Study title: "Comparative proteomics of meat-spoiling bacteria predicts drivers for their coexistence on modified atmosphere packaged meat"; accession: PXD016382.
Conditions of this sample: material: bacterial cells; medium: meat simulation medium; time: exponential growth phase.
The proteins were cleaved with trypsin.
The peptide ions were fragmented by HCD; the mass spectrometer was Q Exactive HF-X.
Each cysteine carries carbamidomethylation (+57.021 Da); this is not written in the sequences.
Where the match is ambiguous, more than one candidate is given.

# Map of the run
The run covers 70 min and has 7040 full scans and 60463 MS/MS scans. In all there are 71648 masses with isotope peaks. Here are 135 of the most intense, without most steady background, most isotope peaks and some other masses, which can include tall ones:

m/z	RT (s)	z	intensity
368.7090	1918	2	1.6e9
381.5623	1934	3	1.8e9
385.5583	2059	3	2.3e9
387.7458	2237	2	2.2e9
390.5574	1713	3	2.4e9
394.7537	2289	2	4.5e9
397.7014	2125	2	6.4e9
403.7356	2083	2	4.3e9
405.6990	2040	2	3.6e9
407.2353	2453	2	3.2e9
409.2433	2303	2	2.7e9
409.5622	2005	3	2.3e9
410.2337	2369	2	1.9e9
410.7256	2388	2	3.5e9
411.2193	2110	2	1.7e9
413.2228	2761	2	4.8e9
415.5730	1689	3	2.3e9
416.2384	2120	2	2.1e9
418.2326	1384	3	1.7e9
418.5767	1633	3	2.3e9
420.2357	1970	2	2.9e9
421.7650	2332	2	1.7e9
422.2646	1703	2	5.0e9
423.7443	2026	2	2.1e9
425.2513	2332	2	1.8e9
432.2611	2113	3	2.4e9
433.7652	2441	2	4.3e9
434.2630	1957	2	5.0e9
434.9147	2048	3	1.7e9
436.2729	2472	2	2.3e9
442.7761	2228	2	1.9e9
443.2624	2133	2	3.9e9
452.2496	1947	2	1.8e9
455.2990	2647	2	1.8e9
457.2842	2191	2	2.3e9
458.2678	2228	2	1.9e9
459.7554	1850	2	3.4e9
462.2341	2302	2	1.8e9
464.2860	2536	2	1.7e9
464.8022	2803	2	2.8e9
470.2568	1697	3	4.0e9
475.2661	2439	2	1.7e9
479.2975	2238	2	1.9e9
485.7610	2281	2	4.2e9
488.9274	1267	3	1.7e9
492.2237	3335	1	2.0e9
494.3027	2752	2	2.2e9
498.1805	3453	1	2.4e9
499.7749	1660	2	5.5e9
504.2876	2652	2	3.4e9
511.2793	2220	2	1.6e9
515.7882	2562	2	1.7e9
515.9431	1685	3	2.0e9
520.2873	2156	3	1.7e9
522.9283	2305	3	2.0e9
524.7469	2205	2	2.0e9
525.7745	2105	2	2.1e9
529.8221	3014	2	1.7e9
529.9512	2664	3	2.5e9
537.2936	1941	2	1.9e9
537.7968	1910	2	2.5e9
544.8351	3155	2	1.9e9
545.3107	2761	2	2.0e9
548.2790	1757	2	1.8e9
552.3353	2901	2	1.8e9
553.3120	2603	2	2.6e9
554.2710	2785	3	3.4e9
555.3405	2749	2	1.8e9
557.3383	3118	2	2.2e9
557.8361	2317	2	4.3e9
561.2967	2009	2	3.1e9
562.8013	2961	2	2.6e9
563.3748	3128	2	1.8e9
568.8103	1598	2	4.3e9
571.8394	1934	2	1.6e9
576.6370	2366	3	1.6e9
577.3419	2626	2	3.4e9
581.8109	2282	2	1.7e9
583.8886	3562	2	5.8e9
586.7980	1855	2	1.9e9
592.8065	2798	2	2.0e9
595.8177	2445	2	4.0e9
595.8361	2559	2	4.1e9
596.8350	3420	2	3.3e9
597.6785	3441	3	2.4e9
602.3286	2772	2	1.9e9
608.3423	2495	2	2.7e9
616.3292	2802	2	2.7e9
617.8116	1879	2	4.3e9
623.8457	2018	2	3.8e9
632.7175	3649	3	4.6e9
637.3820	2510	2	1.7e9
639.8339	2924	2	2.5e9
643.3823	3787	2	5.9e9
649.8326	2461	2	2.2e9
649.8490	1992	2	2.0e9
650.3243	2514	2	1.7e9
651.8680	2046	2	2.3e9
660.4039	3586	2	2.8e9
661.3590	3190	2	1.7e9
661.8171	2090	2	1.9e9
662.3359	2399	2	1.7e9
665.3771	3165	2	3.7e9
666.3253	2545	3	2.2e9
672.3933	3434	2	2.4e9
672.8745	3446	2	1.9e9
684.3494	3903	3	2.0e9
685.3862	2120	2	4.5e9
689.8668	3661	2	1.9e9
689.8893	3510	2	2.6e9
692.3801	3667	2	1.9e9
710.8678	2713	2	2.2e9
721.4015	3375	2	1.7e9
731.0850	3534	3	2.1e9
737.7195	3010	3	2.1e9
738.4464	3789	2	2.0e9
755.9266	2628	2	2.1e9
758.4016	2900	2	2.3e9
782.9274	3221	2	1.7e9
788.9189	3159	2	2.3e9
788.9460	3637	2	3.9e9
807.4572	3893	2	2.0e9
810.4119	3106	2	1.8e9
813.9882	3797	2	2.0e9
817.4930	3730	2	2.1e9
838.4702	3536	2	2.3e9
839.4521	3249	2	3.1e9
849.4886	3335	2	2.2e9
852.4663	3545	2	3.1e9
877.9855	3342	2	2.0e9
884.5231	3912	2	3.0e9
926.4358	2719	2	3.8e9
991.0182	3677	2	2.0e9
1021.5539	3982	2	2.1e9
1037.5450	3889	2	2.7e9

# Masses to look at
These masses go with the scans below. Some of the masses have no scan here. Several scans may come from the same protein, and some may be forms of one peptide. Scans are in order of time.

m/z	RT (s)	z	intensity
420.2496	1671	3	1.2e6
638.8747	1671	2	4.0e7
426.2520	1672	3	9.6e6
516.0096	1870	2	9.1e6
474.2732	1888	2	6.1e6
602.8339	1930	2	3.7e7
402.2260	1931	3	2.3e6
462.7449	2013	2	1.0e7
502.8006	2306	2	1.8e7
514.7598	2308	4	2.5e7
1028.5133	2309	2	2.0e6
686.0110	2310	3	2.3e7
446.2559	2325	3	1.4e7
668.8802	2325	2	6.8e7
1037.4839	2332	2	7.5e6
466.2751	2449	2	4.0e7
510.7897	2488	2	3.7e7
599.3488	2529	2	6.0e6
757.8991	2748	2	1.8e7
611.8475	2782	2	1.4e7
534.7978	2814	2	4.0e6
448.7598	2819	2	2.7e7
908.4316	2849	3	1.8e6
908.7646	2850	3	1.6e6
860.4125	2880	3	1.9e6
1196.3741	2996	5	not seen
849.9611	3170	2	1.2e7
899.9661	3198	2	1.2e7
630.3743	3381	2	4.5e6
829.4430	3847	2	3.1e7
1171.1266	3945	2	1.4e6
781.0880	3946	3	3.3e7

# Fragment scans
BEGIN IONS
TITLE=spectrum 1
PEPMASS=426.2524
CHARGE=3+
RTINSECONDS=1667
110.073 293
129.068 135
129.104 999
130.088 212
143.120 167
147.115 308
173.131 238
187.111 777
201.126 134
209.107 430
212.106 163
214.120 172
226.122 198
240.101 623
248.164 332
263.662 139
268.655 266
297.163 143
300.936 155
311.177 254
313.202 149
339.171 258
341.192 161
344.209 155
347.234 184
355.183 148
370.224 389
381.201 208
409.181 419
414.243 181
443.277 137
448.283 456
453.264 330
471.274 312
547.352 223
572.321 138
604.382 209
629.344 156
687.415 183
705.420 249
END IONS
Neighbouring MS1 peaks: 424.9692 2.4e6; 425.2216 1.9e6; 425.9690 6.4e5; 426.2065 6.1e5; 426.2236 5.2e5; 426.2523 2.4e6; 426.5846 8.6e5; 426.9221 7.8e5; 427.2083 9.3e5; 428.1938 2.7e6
Suggested sequence: RGVGTTGTVTVTK
Confidence in the match: 0.99
Source protein: 33 kDa chaperonin (hslO, A0A1D2KFB8)
Peak assignments:
ion	m/z
y_1-H2O	129.10
y_1-NH3	130.09
y_1	147.12
int(GVG)	214.12
y_2	248.16
b_3	313.20
y_7-H2O++	344.21
y_3	347.23
b_4	370.22
a_5	443.28
y_4	448.28
b_5-H2O	453.26
b_5	471.27
y_5	547.35
b_6	572.32
b_7	629.34
y_7-H2O	687.42
y_7	705.42

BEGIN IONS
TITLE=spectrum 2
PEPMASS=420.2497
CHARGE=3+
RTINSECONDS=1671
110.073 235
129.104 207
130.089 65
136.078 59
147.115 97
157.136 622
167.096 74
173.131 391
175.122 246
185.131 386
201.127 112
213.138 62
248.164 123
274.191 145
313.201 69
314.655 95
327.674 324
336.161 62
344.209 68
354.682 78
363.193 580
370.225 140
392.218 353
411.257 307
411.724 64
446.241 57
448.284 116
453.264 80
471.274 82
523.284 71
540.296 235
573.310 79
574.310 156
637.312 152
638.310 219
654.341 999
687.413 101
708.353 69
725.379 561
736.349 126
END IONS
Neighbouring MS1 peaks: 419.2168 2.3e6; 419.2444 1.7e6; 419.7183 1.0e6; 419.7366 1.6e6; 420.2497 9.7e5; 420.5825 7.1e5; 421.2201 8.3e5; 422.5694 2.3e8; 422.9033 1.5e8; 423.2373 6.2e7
Suggested sequence: RGVGTTGT(-18.01)VTVTK
Confidence in the match: 0.25
Alternatives: RGVGTT(-18.01)GTVTVTK (0.10)
These differ only in where the modification sits.
Source protein: 33 kDa chaperonin (hslO, A0A1D2KFB8), if the peptide is right
Peak assignments, taking the likeliest candidate:
ion	m/z
y_1-H2O	129.10
y_1-NH3	130.09
y_1	147.12
y_2	248.16
b_3	313.20
y_7++	344.21
b_4	370.23
y_4	448.28
b_5-H2O	453.26
b_5	471.27
y_7	687.41

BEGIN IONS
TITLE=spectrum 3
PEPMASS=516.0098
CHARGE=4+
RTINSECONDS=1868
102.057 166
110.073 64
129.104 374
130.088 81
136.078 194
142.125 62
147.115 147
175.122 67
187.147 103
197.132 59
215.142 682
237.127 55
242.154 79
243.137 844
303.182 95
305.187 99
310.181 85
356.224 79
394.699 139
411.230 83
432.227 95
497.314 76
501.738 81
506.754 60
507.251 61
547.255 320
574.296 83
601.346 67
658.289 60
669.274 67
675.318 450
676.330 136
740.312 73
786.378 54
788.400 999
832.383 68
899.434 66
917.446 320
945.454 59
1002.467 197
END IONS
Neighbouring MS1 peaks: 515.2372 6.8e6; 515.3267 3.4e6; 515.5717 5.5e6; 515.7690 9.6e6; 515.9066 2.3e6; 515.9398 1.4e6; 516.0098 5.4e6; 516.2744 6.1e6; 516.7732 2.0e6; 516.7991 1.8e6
Suggested sequence: LTEKEQSEIGNDDYYKK with an M+1 precursor
Confidence in the match: 0.90
Source protein: Penicillin-binding protein 2 (CNY62_01915, A0A291C174)
Peak assignments:
ion	m/z
imm. E	102.06
y_1-H2O	129.10
y_1-NH3	130.09
imm. Y	136.08
y_1	147.12
a_2	187.15
b_2-H2O	197.13
b_2	215.14
y_8++	501.74
y_4	601.35
y_8	1002.47

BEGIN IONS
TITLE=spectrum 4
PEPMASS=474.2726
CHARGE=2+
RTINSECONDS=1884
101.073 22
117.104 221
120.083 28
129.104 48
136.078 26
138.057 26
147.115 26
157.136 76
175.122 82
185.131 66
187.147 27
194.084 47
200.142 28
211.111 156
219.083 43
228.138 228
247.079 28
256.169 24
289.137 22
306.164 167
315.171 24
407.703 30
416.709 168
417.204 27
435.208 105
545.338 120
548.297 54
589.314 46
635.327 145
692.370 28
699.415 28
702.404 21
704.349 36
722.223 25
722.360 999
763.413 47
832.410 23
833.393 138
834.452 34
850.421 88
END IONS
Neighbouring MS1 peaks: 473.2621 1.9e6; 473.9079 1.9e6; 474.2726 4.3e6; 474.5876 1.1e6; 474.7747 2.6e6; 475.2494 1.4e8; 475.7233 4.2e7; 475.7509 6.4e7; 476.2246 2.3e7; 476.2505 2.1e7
Suggested sequence: LAAM(+15.99)PTISK
Confidence in the match: 0.90
Source protein: 33 kDa chaperonin (hslO, A0A1D2KFB8)
Peak assignments:
ion	m/z
y_1-H2O	129.10
y_1	147.12
a_2	157.14
b_2	185.13
b_3	256.17
y_5	545.34
y_6	692.37
y_7-CH4SO	699.42
y_7	763.41
y_8	834.45

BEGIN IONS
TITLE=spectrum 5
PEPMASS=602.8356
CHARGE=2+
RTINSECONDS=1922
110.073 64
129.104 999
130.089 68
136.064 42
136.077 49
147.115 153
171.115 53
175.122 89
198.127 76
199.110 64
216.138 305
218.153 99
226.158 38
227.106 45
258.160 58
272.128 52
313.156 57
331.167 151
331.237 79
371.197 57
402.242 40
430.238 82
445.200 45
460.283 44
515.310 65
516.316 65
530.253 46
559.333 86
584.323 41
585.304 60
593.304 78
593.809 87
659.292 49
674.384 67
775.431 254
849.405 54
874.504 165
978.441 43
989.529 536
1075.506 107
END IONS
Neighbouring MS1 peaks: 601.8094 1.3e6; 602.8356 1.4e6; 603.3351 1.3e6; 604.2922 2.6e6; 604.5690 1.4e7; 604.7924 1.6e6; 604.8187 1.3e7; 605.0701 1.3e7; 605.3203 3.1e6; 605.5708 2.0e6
Suggested sequence: SKDVTDVEIAK
Confidence in the match: 0.99
Source protein: Penicillin-binding protein 2 (CNY62_01915, A0A291C174)
Peak assignments:
ion	m/z
y_1-H2O	129.10
y_1-NH3	130.09
y_1	147.12
b_2-H2O	198.13
b_2-NH3	199.11
b_2	216.14
y_2	218.15
b_3-H2O	313.16
b_3	331.17
y_3	331.24
a_4	402.24
b_4	430.24
int(TDVE)	445.20
y_4	460.28
y_6	674.38
y_7	775.43
y_8	874.50
y_9	989.53

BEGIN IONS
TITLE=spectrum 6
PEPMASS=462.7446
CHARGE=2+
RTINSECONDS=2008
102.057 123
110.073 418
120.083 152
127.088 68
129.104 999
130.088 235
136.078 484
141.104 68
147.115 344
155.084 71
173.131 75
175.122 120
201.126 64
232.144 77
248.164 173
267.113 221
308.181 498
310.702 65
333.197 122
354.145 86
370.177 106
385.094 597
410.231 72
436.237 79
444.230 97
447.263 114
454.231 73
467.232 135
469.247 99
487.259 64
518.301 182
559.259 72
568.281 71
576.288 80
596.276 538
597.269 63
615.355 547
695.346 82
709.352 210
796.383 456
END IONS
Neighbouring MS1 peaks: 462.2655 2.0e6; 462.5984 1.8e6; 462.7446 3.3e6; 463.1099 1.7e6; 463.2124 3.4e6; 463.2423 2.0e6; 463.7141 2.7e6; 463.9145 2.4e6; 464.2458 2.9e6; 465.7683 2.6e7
Suggested sequence: KSSWFNR
Confidence in the match: 0.90
Source protein: Penicillin-binding protein 2 (CNY62_01915, A0A291C174)
Peak assignments:
ion	m/z
imm. F	120.08
y_1	175.12
y_3	436.24
parent-NH3++	454.23
y_5	709.35
y_6	796.38

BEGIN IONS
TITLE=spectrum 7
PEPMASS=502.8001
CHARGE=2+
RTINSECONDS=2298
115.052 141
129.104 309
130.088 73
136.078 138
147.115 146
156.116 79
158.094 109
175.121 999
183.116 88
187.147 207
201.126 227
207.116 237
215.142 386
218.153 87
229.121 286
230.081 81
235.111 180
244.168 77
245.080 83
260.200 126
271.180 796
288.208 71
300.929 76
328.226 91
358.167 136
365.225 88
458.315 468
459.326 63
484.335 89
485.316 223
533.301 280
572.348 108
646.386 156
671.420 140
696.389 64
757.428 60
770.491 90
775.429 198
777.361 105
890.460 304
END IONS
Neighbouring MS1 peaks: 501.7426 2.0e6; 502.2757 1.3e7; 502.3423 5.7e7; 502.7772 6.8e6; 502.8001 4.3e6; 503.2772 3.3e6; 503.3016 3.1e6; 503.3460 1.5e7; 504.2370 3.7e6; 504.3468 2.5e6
Suggested sequence: AYVVITNPK
Confidence in the match: 0.99
Source protein: Penicillin-binding protein 2 (CNY62_01915, A0A291C174)
Peak assignments:
ion	m/z
y_1-H2O	129.10
y_1-NH3	130.09
imm. Y	136.08
y_1	147.12
a_2	207.12
b_2	235.11
y_2	244.17
y_5	572.35
y_6	671.42
y_7	770.49
Apparently also in the isolation window: IDEIGSEIK (2+), giving b_2 229.12, y_2 260.20, b_3 358.17, y_5 533.30, y_6 646.39, y_7 775.43, y_8 890.46

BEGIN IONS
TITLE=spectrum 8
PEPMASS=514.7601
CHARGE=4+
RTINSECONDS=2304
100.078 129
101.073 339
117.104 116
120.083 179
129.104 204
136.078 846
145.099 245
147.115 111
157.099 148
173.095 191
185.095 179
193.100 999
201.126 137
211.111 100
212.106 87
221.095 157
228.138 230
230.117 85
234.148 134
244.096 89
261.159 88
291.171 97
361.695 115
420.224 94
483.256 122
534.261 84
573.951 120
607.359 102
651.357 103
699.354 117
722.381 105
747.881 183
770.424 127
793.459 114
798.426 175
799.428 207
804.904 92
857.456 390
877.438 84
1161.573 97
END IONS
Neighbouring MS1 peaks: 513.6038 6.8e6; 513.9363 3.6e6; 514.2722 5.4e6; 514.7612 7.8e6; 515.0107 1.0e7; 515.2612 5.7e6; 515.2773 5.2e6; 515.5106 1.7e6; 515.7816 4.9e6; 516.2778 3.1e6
Suggested sequence: GYVQNPHVHFTELNESGK
Confidence in the match: 0.99
Source protein: 33 kDa chaperonin (hslO, A0A1D2KFB8)
Peak assignments:
ion	m/z
imm. Q	101.07
imm. F	120.08
y_1-H2O	129.10
imm. Y	136.08
y_1	147.12
a_2	193.10
int(NP)	212.11
b_2	221.10
int(VQ)	228.14
int(NE)	244.10
y_3	291.17
y_5	534.26
y_12++	699.35
y_13++	747.88
y_14++	804.90
y_8	877.44
y_10	1161.57

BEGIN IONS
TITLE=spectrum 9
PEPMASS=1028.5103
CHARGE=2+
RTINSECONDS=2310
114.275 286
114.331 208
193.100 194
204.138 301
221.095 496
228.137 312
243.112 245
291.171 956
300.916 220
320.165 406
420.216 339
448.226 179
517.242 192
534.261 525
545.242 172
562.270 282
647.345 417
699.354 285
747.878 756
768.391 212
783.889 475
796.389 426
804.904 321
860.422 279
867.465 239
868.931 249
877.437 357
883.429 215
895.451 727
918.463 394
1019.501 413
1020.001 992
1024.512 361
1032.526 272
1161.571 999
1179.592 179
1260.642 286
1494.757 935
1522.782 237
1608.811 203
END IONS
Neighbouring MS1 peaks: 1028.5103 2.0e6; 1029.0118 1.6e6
Same neutral mass as scan 8, in a different charge state and at about the same time. The peaks in common include scan 8's b_2, y_3, y_5, y_8, y_10, y_12++, y_13++ and y_14++.
Suggested sequence: GYVQNPHVHFTELNESGK
Confidence in the match: 0.99
Source protein: 33 kDa chaperonin (hslO, A0A1D2KFB8)
Peak assignments:
ion	m/z
a_2	193.10
y_2	204.14
b_2	221.10
int(VQ)	228.14
int(QN)	243.11
y_3	291.17
b_3	320.17
y_4	420.22
b_4	448.23
y_5	534.26
b_5-NH3	545.24
b_5	562.27
y_6	647.35
y_12++	699.35
y_13++	747.88
a_7	768.39
b_7	796.39
y_14++	804.90
y_15-NH3++	860.42
a_8	867.47
y_15++	868.93
y_8	877.44
b_15++	883.43
b_8	895.45
y_16++	918.46
parent-H2O++	1019.50
parent-NH3++	1020.00
y_9	1024.51
b_9	1032.53
y_10	1161.57
b_10	1179.59
y_11	1260.64
y_13	1494.76
b_13	1522.78
y_14	1608.81

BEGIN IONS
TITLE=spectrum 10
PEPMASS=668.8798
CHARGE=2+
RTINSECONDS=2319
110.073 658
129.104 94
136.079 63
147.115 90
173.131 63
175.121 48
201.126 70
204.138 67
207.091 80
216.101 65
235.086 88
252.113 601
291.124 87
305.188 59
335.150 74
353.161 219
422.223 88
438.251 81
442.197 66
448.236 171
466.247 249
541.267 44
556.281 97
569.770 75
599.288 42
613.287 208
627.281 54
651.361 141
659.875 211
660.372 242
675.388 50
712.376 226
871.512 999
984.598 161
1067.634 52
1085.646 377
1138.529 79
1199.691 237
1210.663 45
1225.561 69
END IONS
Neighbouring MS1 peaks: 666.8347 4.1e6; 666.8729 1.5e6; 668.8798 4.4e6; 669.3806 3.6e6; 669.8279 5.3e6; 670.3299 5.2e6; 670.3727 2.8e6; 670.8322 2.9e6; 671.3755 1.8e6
Suggested sequence: HNTLPVTSAALGR
Confidence in the match: 0.99
Source protein: 33 kDa chaperonin (hslO, A0A1D2KFB8)
Peak assignments:
ion	m/z
imm. H	110.07
int(VT-CO)	173.13
y_1	175.12
int(VT)	201.13
int(NT)	216.10
b_2-NH3	235.09
b_2	252.11
b_3-H2O	335.15
b_3	353.16
a_4	438.25
b_4-H2O	448.24
b_4	466.25
parent-H2O++	659.88
parent-NH3++	660.37
y_7	675.39
y_9	871.51
y_10	984.60
y_11-H2O	1067.63
y_11	1085.65
y_12	1199.69

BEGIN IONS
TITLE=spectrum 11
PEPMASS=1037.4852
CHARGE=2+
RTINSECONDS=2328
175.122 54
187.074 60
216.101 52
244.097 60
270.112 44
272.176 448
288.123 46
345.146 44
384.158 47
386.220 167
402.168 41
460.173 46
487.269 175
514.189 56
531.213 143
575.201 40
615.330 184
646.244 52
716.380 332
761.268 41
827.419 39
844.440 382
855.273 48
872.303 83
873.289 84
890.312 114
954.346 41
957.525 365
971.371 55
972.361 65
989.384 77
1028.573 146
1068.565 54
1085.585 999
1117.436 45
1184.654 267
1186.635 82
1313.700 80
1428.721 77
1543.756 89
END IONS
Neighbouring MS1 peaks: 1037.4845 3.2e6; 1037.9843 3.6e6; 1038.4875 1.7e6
Suggested sequence: DATNEDDEVGALQTQTNPR
Confidence in the match: 0.99
Source protein: Penicillin-binding protein 2 (CNY62_01915, A0A291C174)
Peak assignments:
ion	m/z
y_1	175.12
b_2	187.07
int(TN)	216.10
int(NE)	244.10
b_3-H2O	270.11
y_2	272.18
b_3	288.12
int(TNE)	345.15
b_4-H2O	384.16
y_3	386.22
b_4	402.17
int(TNED)	460.17
y_4	487.27
b_5-NH3	514.19
b_5	531.21
y_5	615.33
b_6	646.24
y_6	716.38
b_7	761.27
y_7-NH3	827.42
y_7	844.44
b_8-H2O	872.30
b_8-NH3	873.29
b_8	890.31
y_8	957.53
b_9-H2O	971.37
b_9-NH3	972.36
b_9	989.38
y_10-NH3	1068.57
y_10	1085.59
b_11	1117.44
y_11	1184.65
y_12	1313.70
y_13	1428.72
y_14	1543.76

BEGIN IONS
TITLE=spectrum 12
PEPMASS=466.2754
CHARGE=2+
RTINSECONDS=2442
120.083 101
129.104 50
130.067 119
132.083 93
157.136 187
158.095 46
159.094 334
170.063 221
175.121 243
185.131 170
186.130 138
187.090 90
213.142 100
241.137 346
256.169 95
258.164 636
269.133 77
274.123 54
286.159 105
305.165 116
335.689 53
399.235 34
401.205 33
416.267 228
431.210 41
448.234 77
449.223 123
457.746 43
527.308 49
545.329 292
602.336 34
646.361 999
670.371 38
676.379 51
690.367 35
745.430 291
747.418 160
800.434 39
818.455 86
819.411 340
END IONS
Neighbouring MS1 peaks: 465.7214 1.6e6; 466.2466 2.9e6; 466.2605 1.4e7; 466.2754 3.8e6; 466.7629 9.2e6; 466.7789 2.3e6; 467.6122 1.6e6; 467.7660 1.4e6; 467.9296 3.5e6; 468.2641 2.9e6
Relative to scan 4, this peptide measures about 15.99 Da lighter. Recurring here: that scan's b_2 and b_3. Moved by the same mass: scan 4's y_6 to 676.38, y_7 to 747.42, y_8 to 818.46.
Suggested sequence: LAAMPTISK
Confidence in the match: 0.99
Source protein: 33 kDa chaperonin (hslO, A0A1D2KFB8)
Peak assignments:
ion	m/z
y_1-H2O	129.10
a_2	157.14
b_2	185.13
b_3	256.17
y_6	676.38
y_7	747.42
y_8	818.46

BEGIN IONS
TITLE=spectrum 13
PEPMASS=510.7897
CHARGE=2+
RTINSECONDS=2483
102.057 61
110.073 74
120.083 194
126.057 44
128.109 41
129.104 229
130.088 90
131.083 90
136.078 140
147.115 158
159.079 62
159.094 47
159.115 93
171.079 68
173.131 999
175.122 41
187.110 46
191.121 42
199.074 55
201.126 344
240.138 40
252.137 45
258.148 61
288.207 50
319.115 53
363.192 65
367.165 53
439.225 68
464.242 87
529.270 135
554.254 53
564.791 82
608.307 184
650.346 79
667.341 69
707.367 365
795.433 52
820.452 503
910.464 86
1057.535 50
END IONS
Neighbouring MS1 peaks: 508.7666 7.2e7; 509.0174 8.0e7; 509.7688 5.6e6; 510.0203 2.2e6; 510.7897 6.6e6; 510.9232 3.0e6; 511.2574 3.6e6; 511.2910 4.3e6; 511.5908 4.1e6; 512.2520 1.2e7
Suggested sequence: SILGSVTSEK
Confidence in the match: 0.99
Source protein: Penicillin-binding protein 2 (CNY62_01915, A0A291C174)
Peak assignments:
ion	m/z
imm. E	102.06
y_1-H2O	129.10
y_1-NH3	130.09
y_1	147.12
int(SV-CO)	159.12
a_2	173.13
int(SV)	187.11
b_2	201.13
y_2-H2O	258.15
y_3	363.19
y_4	464.24
y_6	650.35
y_7	707.37
y_8	820.45
Apparently also in the isolation window: ESVSAFDKIDYEK (3+), giving y_3 439.23, y_4 554.25, y_5 667.34, y_6 795.43, y_7 910.46, y_8 1057.54

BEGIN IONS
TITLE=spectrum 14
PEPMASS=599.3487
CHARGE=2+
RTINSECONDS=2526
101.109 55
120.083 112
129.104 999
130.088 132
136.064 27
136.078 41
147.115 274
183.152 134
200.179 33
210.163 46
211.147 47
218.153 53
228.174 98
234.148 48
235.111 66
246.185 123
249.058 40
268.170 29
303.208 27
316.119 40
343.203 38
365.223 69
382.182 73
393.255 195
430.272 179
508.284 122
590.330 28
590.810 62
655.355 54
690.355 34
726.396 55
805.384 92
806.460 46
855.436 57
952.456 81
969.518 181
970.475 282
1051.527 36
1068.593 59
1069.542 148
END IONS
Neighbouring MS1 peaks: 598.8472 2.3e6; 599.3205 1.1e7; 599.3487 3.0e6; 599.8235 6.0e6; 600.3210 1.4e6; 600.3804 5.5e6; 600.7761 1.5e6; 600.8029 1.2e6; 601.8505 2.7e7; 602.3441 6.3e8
Suggested sequence: KVYGEFGLGVK with an M+1 precursor
Confidence in the match: 0.99
Source protein: Penicillin-binding protein 2 (CNY62_01915, A0A291C174)
Peak assignments:
ion	m/z
a_1	101.11
imm. F	120.08
y_1-H2O	129.10
y_1-NH3	130.09
imm. Y	136.08
y_1	147.12
a_2	200.18
b_2-H2O	210.16
b_2-NH3	211.15
b_2	228.17
y_2	246.19
y_3	303.21
parent-NH3++	590.33
y_8	806.46
y_9	969.52
y_10	1068.59

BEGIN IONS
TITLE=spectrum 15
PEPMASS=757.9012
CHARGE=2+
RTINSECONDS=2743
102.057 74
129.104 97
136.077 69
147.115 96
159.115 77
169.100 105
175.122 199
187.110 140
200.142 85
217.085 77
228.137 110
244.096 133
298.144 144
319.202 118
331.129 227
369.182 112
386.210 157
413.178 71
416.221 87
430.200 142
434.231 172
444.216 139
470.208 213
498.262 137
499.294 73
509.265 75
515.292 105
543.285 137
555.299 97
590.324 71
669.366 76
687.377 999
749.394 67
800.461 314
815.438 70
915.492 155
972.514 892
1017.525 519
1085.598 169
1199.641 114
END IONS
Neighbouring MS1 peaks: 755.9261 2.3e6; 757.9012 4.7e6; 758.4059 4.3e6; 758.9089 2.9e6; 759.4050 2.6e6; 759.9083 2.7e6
Suggested sequence: VSENLGDLPGVDTAK
Confidence in the match: 0.99
Source protein: Penicillin-binding protein 2 (CNY62_01915, A0A291C174)
Peak assignments:
ion	m/z
imm. E	102.06
y_1-H2O	129.10
y_1	147.12
a_2	159.12
b_2-H2O	169.10
b_2	187.11
y_2-H2O	200.14
int(SE)	217.09
int(NL)	228.14
int(EN)	244.10
b_3-H2O	298.14
y_3	319.20
int(SEN)	331.13
int(PGVD)	369.18
y_4-H2O	416.22
b_4	430.20
y_4	434.23
int(SENL)	444.22
y_5-H2O	515.29
b_5	543.29
y_6	590.32
y_7-H2O	669.37
y_7	687.38
y_8	800.46
y_9	915.49
y_10	972.51
y_11	1085.60
y_12	1199.64

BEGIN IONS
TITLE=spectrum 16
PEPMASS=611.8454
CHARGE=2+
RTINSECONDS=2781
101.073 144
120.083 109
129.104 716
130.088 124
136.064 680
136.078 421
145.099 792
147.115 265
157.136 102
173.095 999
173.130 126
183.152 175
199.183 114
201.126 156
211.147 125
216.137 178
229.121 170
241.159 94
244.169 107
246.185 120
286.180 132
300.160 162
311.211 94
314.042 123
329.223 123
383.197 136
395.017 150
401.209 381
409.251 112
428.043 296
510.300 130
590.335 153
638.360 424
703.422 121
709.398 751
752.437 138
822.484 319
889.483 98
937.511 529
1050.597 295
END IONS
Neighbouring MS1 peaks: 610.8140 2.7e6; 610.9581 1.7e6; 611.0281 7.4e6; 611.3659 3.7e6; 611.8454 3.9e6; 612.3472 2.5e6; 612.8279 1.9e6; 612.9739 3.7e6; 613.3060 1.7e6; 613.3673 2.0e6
Suggested sequence: TALDIAGATYVK
Confidence in the match: 0.99
Source protein: Penicillin-binding protein 2 (CNY62_01915, A0A291C174)
Peak assignments:
ion	m/z
y_1-H2O	129.10
y_1-NH3	130.09
imm. Y	136.08
a_2	145.10
y_1	147.12
b_2	173.10
int(LD-CO)	201.13
int(LD)	229.12
y_2	246.19
b_3	286.18
int(ALD)	300.16
b_4-H2O	383.20
b_4	401.21
y_3	409.25
y_4	510.30
y_6	638.36
y_7	709.40
y_8	822.48
y_9	937.51
y_10	1050.60

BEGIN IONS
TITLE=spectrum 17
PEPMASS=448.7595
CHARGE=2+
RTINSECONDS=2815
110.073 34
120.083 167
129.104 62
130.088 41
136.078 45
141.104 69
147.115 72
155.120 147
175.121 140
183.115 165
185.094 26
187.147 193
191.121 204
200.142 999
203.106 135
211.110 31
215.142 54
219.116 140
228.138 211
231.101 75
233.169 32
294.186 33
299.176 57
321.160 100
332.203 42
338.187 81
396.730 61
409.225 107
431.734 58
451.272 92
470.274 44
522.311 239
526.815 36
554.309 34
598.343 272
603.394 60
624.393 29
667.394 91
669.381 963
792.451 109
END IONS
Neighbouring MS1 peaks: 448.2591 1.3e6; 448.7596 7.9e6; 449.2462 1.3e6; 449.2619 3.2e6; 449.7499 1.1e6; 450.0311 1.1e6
Suggested sequence: NIAFIYR
Confidence in the match: 0.99
Source protein: Penicillin-binding protein 2 (CNY62_01915, A0A291C174)
Peak assignments:
ion	m/z
imm. F	120.08
imm. Y	136.08
y_1	175.12
int(AF-CO)	191.12
a_2	200.14
b_2-NH3	211.11
int(AF)	219.12
b_2	228.14
b_3	299.18
y_2-NH3	321.16
int(IAF)	332.20
y_2	338.19
y_3	451.27
y_4	598.34
y_5	669.38

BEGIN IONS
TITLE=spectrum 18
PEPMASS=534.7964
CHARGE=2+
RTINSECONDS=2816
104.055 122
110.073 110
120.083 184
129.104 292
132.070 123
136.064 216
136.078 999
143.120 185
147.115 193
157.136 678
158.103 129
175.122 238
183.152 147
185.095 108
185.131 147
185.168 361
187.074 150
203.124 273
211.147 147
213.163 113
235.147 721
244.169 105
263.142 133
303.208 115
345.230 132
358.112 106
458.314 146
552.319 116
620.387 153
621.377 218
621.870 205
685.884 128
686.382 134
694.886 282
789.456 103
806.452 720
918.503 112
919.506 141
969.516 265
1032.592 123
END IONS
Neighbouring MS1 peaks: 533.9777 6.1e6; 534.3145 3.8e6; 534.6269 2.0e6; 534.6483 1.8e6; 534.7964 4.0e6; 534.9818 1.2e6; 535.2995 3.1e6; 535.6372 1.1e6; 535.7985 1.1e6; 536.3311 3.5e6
Suggested sequence: VYGEFGLGVK
Confidence in the match: 0.99
Source protein: Penicillin-binding protein 2 (CNY62_01915, A0A291C174)
Peak assignments:
ion	m/z
imm. F	120.08
y_1-H2O	129.10
imm. Y	136.08
y_1	147.12
a_2	235.15
b_2	263.14
y_3	303.21
y_6	620.39
y_8	806.45
y_9	969.52

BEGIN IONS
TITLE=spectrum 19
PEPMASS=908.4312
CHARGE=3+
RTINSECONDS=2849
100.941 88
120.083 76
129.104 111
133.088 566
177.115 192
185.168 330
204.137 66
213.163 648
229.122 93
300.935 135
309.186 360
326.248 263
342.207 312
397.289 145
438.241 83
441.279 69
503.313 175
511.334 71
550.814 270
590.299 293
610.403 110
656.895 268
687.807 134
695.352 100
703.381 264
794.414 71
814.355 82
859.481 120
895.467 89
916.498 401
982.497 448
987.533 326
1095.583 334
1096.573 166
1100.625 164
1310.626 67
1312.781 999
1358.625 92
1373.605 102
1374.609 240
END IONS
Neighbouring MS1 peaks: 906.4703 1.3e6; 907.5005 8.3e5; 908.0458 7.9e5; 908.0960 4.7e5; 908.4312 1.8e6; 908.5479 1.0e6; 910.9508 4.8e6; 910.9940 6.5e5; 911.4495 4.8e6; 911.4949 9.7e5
Suggested sequence: GSKAEYSSETDSDGNVISTVQEYAGK with an M+1 precursor
Confidence in the match: 0.60
Source protein: Penicillin-binding protein 2 (CNY62_01915, A0A291C174), if the peptide is right
Peak assignments:
ion	m/z
y_1-H2O	129.10
y_2	204.14
y_4	438.24
y_6	695.35
y_7	794.41
b_16++	814.36
y_8	895.47
y_9	982.50
y_10	1095.58

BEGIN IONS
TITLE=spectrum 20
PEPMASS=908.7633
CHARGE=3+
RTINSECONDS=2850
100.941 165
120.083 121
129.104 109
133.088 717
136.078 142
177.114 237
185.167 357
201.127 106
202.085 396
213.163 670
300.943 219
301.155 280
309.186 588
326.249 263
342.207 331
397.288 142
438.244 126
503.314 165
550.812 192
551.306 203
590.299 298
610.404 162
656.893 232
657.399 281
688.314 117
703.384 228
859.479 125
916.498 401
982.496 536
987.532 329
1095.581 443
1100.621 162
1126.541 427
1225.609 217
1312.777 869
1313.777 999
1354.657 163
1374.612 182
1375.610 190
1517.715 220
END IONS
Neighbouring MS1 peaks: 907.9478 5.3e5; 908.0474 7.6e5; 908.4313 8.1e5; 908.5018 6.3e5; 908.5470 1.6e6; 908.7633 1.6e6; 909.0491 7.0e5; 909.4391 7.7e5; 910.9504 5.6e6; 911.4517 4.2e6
Suggested sequence: GSKAEYSSETDSDGNVISTVQEYAGK with an M+2 precursor
Confidence in the match: 0.55
Source protein: Penicillin-binding protein 2 (CNY62_01915, A0A291C174), if the peptide is right
Peak assignments:
ion	m/z
imm. Y	136.08
y_9	982.50
y_10	1095.58

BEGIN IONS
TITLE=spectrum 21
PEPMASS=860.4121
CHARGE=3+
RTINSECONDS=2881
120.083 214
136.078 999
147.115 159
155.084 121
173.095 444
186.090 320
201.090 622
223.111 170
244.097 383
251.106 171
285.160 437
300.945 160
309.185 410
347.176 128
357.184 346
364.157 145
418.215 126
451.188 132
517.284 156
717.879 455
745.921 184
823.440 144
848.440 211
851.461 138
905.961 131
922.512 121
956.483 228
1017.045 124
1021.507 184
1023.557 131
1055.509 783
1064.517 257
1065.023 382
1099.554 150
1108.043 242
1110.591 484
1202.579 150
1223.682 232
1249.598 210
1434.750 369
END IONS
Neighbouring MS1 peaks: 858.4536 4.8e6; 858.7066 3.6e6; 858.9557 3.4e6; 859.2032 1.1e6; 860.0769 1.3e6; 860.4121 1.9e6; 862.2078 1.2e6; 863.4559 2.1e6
Suggested sequence: AEYSSETDSDGNVISTVQEYAGKK with an M+1 precursor
Confidence in the match: 0.99
Source protein: Penicillin-binding protein 2 (CNY62_01915, A0A291C174)
Peak assignments:
ion	m/z
imm. Y	136.08
y_1	147.12
a_2	173.10
b_2	201.09
int(YS-CO)	223.11
int(YS)	251.11
int(VQE)	357.18
b_3	364.16
b_4	451.19
y_7	823.44
y_16++	848.44
y_17++	905.96
y_8	922.51
y_18++	956.48
y_9	1023.56
y_20-H2O++	1055.51
y_20++	1064.52
y_20++ 13C	1065.02
y_21++	1108.04
y_10	1110.59
y_11	1223.68

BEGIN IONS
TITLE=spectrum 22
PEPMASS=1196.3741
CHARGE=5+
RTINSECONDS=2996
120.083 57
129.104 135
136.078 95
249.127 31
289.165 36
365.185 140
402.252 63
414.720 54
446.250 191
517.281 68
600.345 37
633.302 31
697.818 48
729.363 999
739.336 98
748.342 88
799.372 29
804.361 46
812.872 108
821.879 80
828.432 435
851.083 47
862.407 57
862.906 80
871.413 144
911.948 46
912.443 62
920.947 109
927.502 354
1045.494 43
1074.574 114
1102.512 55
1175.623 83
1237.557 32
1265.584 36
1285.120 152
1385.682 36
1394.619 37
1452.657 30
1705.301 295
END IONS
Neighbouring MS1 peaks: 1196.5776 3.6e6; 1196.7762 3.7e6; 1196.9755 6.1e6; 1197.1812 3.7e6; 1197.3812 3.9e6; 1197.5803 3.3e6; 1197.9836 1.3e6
Suggested sequence: none found

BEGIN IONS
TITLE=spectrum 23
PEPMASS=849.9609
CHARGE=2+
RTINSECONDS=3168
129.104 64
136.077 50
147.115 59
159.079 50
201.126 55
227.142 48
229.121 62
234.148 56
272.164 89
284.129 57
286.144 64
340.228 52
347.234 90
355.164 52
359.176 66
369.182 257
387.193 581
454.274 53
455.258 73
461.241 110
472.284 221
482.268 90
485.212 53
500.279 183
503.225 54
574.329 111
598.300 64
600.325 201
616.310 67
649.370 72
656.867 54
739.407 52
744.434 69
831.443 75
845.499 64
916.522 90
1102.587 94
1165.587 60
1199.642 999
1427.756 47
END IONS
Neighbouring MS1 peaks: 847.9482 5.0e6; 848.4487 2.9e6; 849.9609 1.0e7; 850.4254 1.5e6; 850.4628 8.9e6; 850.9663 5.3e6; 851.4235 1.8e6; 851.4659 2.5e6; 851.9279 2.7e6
Suggested sequence: TGIDLPGEATGIIGQEK
Confidence in the match: 0.99
Source protein: Penicillin-binding protein 2 (CNY62_01915, A0A291C174)
Peak assignments:
ion	m/z
y_1-H2O	129.10
y_1	147.12
b_2	159.08
int(ID-CO)	201.13
int(ID)	229.12
b_3	272.16
int(PGE)	284.13
int(GID)	286.14
int(PGEA)	355.16
b_4-H2O	369.18
b_4	387.19
y_4	461.24
a_5	472.28
b_5-H2O	482.27
b_5	500.28
y_5	574.33
y_12++	600.33
y_13++	656.87
y_7	744.43
y_9	916.52
y_11	1102.59
y_12	1199.64
y_14	1427.76

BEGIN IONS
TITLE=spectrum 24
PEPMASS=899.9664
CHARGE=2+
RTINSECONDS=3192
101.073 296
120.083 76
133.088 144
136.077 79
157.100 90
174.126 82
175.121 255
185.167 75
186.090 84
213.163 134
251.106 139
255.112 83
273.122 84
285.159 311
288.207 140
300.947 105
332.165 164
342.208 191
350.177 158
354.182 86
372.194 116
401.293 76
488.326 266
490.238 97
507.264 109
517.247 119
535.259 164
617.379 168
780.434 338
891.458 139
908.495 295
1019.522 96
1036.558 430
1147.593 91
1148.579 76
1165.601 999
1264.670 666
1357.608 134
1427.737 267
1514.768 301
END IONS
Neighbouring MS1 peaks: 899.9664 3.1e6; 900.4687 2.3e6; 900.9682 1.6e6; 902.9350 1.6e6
Suggested sequence: VGQSYVEQQYESLLR
Confidence in the match: 0.99
Source protein: Penicillin-binding protein 2 (CNY62_01915, A0A291C174)
Peak assignments:
ion	m/z
imm. Q	101.07
imm. Y	136.08
b_2	157.10
y_1	175.12
int(GQ)	186.09
int(SY)	251.11
int(GQS-H2O)	255.11
int(GQS)	273.12
b_3	285.16
y_2	288.21
int(SYV-H2O)	332.17
int(SYV)	350.18
b_4-H2O	354.18
b_4	372.19
y_3	401.29
y_4	488.33
a_5	507.26
b_5-H2O	517.25
b_5	535.26
y_6	780.43
parent-NH3++	891.46
y_7	908.50
y_8-NH3	1019.52
y_8	1036.56
y_9-H2O	1147.59
y_9-NH3	1148.58
y_9	1165.60
y_10	1264.67
y_11	1427.74
y_12	1514.77

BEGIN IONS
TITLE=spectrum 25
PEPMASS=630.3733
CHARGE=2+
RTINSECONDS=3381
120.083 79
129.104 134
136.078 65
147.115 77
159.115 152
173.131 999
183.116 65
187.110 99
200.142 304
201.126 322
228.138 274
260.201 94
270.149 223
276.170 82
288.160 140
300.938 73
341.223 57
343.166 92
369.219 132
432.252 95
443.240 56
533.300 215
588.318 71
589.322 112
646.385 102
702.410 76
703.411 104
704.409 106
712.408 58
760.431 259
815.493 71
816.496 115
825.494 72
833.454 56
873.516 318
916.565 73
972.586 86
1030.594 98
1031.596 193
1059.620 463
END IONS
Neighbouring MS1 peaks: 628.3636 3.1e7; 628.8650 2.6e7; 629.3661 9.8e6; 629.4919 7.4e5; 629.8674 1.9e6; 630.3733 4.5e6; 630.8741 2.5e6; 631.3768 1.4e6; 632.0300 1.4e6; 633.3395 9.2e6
Suggested sequence: SISVLNITGDLK
Confidence in the match: 0.99
Source protein: Alpha/beta hydrolase (CNY62_03745, A0A291KES0)
Peak assignments:
ion	m/z
y_1-H2O	129.10
y_1	147.12
int(SV-CO)	159.12
a_2	173.13
b_2-H2O	183.12
int(SV)	187.11
int(LN-CO)	200.14
b_2	201.13
int(LN)	228.14
y_2	260.20
b_3-H2O	270.15
b_3	288.16
int(LNI)	341.22
b_4-H2O	369.22
y_4	432.25
y_5	533.30
y_6	646.39
y_7	760.43
y_8	873.52
y_9	972.59
y_10	1059.62

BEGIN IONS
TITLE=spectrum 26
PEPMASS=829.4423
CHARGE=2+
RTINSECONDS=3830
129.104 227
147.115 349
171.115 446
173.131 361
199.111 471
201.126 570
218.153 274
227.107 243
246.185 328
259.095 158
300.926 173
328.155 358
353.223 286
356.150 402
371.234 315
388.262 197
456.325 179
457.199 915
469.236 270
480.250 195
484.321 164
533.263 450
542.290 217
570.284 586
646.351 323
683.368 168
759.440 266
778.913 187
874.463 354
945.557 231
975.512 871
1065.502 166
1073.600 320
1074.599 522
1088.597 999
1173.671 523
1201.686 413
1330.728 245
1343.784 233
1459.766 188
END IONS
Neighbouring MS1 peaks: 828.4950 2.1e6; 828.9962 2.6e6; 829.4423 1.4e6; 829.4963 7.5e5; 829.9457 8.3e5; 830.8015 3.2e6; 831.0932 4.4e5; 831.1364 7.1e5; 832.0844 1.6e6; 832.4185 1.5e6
Suggested sequence: TPEEILTDILGDDVK
Confidence in the match: 0.99
Source protein: 33 kDa chaperonin (hslO, A0A1D2KFB8)
Peak assignments:
ion	m/z
y_1-H2O	129.10
y_1	147.12
a_2	171.12
b_2	199.11
int(PE)	227.11
y_2	246.19
int(EE)	259.10
b_3	328.16
int(PEE)	356.15
b_4	457.20
int(PEEI)	469.24
y_5	533.26
a_5	542.29
b_5	570.28
y_6	646.35
b_6	683.37
y_7	759.44
y_14++	778.91
y_8	874.46
y_9	975.51
y_10	1088.60
y_11	1201.69
y_12	1330.73
y_13	1459.77

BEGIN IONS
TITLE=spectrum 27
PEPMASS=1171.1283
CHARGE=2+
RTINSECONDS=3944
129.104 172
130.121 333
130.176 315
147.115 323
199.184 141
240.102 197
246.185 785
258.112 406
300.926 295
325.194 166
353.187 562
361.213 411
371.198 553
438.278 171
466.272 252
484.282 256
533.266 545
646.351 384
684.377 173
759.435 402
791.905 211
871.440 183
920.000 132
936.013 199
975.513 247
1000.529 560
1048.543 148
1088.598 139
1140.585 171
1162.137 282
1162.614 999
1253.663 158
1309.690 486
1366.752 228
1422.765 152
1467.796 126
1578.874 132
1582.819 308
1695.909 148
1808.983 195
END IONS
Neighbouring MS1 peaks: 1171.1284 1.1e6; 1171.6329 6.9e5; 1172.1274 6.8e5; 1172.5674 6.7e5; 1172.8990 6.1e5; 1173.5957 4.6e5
Compared with scan 26, the neutral mass is about 683.37 Da heavier. Recurring here: that scan's y_1, y_2, y_5, y_6, y_7, y_9 and y_10. Shifted by that mass: that scan's b_5 to 1253.66 (b_11 here), b_6 to 1366.75 (b_12 here).
Suggested sequence: LIDEGRTPEEILTDILGDDVK
Confidence in the match: 0.99
Source protein: 33 kDa chaperonin (hslO, A0A1D2KFB8)
Peak assignments:
ion	m/z
y_1-H2O	129.10
y_1	147.12
a_2	199.18
y_2	246.19
y_3	361.21
y_5	533.27
y_6	646.35
b_6	684.38
y_7	759.44
b_14++	791.91
y_17++	936.01
y_9	975.51
y_18++	1000.53
b_19++	1048.54
y_10	1088.60
parent-NH3++	1162.61
b_11	1253.66
b_12	1366.75
b_13	1467.80
b_14	1582.82
b_15	1695.91
b_16	1808.98

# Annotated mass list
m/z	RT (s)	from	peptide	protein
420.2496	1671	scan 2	RGVGTTGT(-18.01)VTVTK (only a guess)	hslO, if the peptide is right
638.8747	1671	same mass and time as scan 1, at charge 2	RGVGTTGTVTVTK	hslO
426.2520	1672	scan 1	RGVGTTGTVTVTK	hslO
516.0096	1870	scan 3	LTEKEQSEIGNDDYYKK with an M+1 precursor	Penicillin-binding protein 2 (A0A291C174)
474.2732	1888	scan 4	LAAM(+15.99)PTISK	hslO
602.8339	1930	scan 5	SKDVTDVEIAK	Penicillin-binding protein 2 (A0A291C174)
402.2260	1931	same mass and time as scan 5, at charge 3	SKDVTDVEIAK	Penicillin-binding protein 2 (A0A291C174)
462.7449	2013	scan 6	KSSWFNR	Penicillin-binding protein 2 (A0A291C174)
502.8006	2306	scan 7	AYVVITNPK	Penicillin-binding protein 2 (A0A291C174)
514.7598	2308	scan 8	GYVQNPHVHFTELNESGK	hslO
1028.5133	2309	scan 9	GYVQNPHVHFTELNESGK	hslO
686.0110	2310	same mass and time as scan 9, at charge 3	GYVQNPHVHFTELNESGK	hslO
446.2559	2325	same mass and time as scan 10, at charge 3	HNTLPVTSAALGR	hslO
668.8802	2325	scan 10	HNTLPVTSAALGR	hslO
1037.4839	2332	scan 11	DATNEDDEVGALQTQTNPR	Penicillin-binding protein 2 (A0A291C174)
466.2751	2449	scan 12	LAAMPTISK	hslO
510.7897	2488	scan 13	SILGSVTSEK	Penicillin-binding protein 2 (A0A291C174)
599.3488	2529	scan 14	KVYGEFGLGVK with an M+1 precursor	Penicillin-binding protein 2 (A0A291C174)
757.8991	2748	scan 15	VSENLGDLPGVDTAK	Penicillin-binding protein 2 (A0A291C174)
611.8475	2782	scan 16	TALDIAGATYVK	Penicillin-binding protein 2 (A0A291C174)
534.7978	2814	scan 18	VYGEFGLGVK	Penicillin-binding protein 2 (A0A291C174)
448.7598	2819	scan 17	NIAFIYR	Penicillin-binding protein 2 (A0A291C174)
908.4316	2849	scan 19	GSKAEYSSETDSDGNVISTVQEYAGK with an M+1 precursor (uncertain)	Penicillin-binding protein 2 (A0A291C174), if the peptide is right
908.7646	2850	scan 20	GSKAEYSSETDSDGNVISTVQEYAGK with an M+2 precursor (uncertain)	Penicillin-binding protein 2 (A0A291C174), if the peptide is right
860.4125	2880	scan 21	AEYSSETDSDGNVISTVQEYAGKK with an M+1 precursor	Penicillin-binding protein 2 (A0A291C174)
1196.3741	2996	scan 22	no label	-
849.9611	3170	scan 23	TGIDLPGEATGIIGQEK	Penicillin-binding protein 2 (A0A291C174)
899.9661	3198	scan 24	VGQSYVEQQYESLLR	Penicillin-binding protein 2 (A0A291C174)
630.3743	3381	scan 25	SISVLNITGDLK	Alpha/beta hydrolase (A0A291KES0)
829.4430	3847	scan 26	TPEEILTDILGDDVK	hslO
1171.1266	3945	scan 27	LIDEGRTPEEILTDILGDDVK	hslO
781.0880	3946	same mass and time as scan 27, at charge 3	LIDEGRTPEEILTDILGDDVK	hslO

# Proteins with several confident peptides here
- Scans 1, 4, 8, 9, 10, 12, 26 and 27: 6 peptides of 33 kDa chaperonin (hslO, A0A1D2KFB8). These scans cover residues 33-45, 88-105, 110-122 and 197-226 of its 294 residues. Scan 2 may belong here too.
- Scans 3, 5, 6, 7, 11, 13, 14, 15, 16, 17, 18, 21, 23 and 24: 14 peptides of Penicillin-binding protein 2 (CNY62_01915, A0A291C174). These scans cover residues 137-153, 172-178, 193-218, 232-241, 263-277, 281-304, 343-351, 418-424, 447-458, 474-501 and 546-564 of its 708 residues. Scans 19 and 20 may belong here too.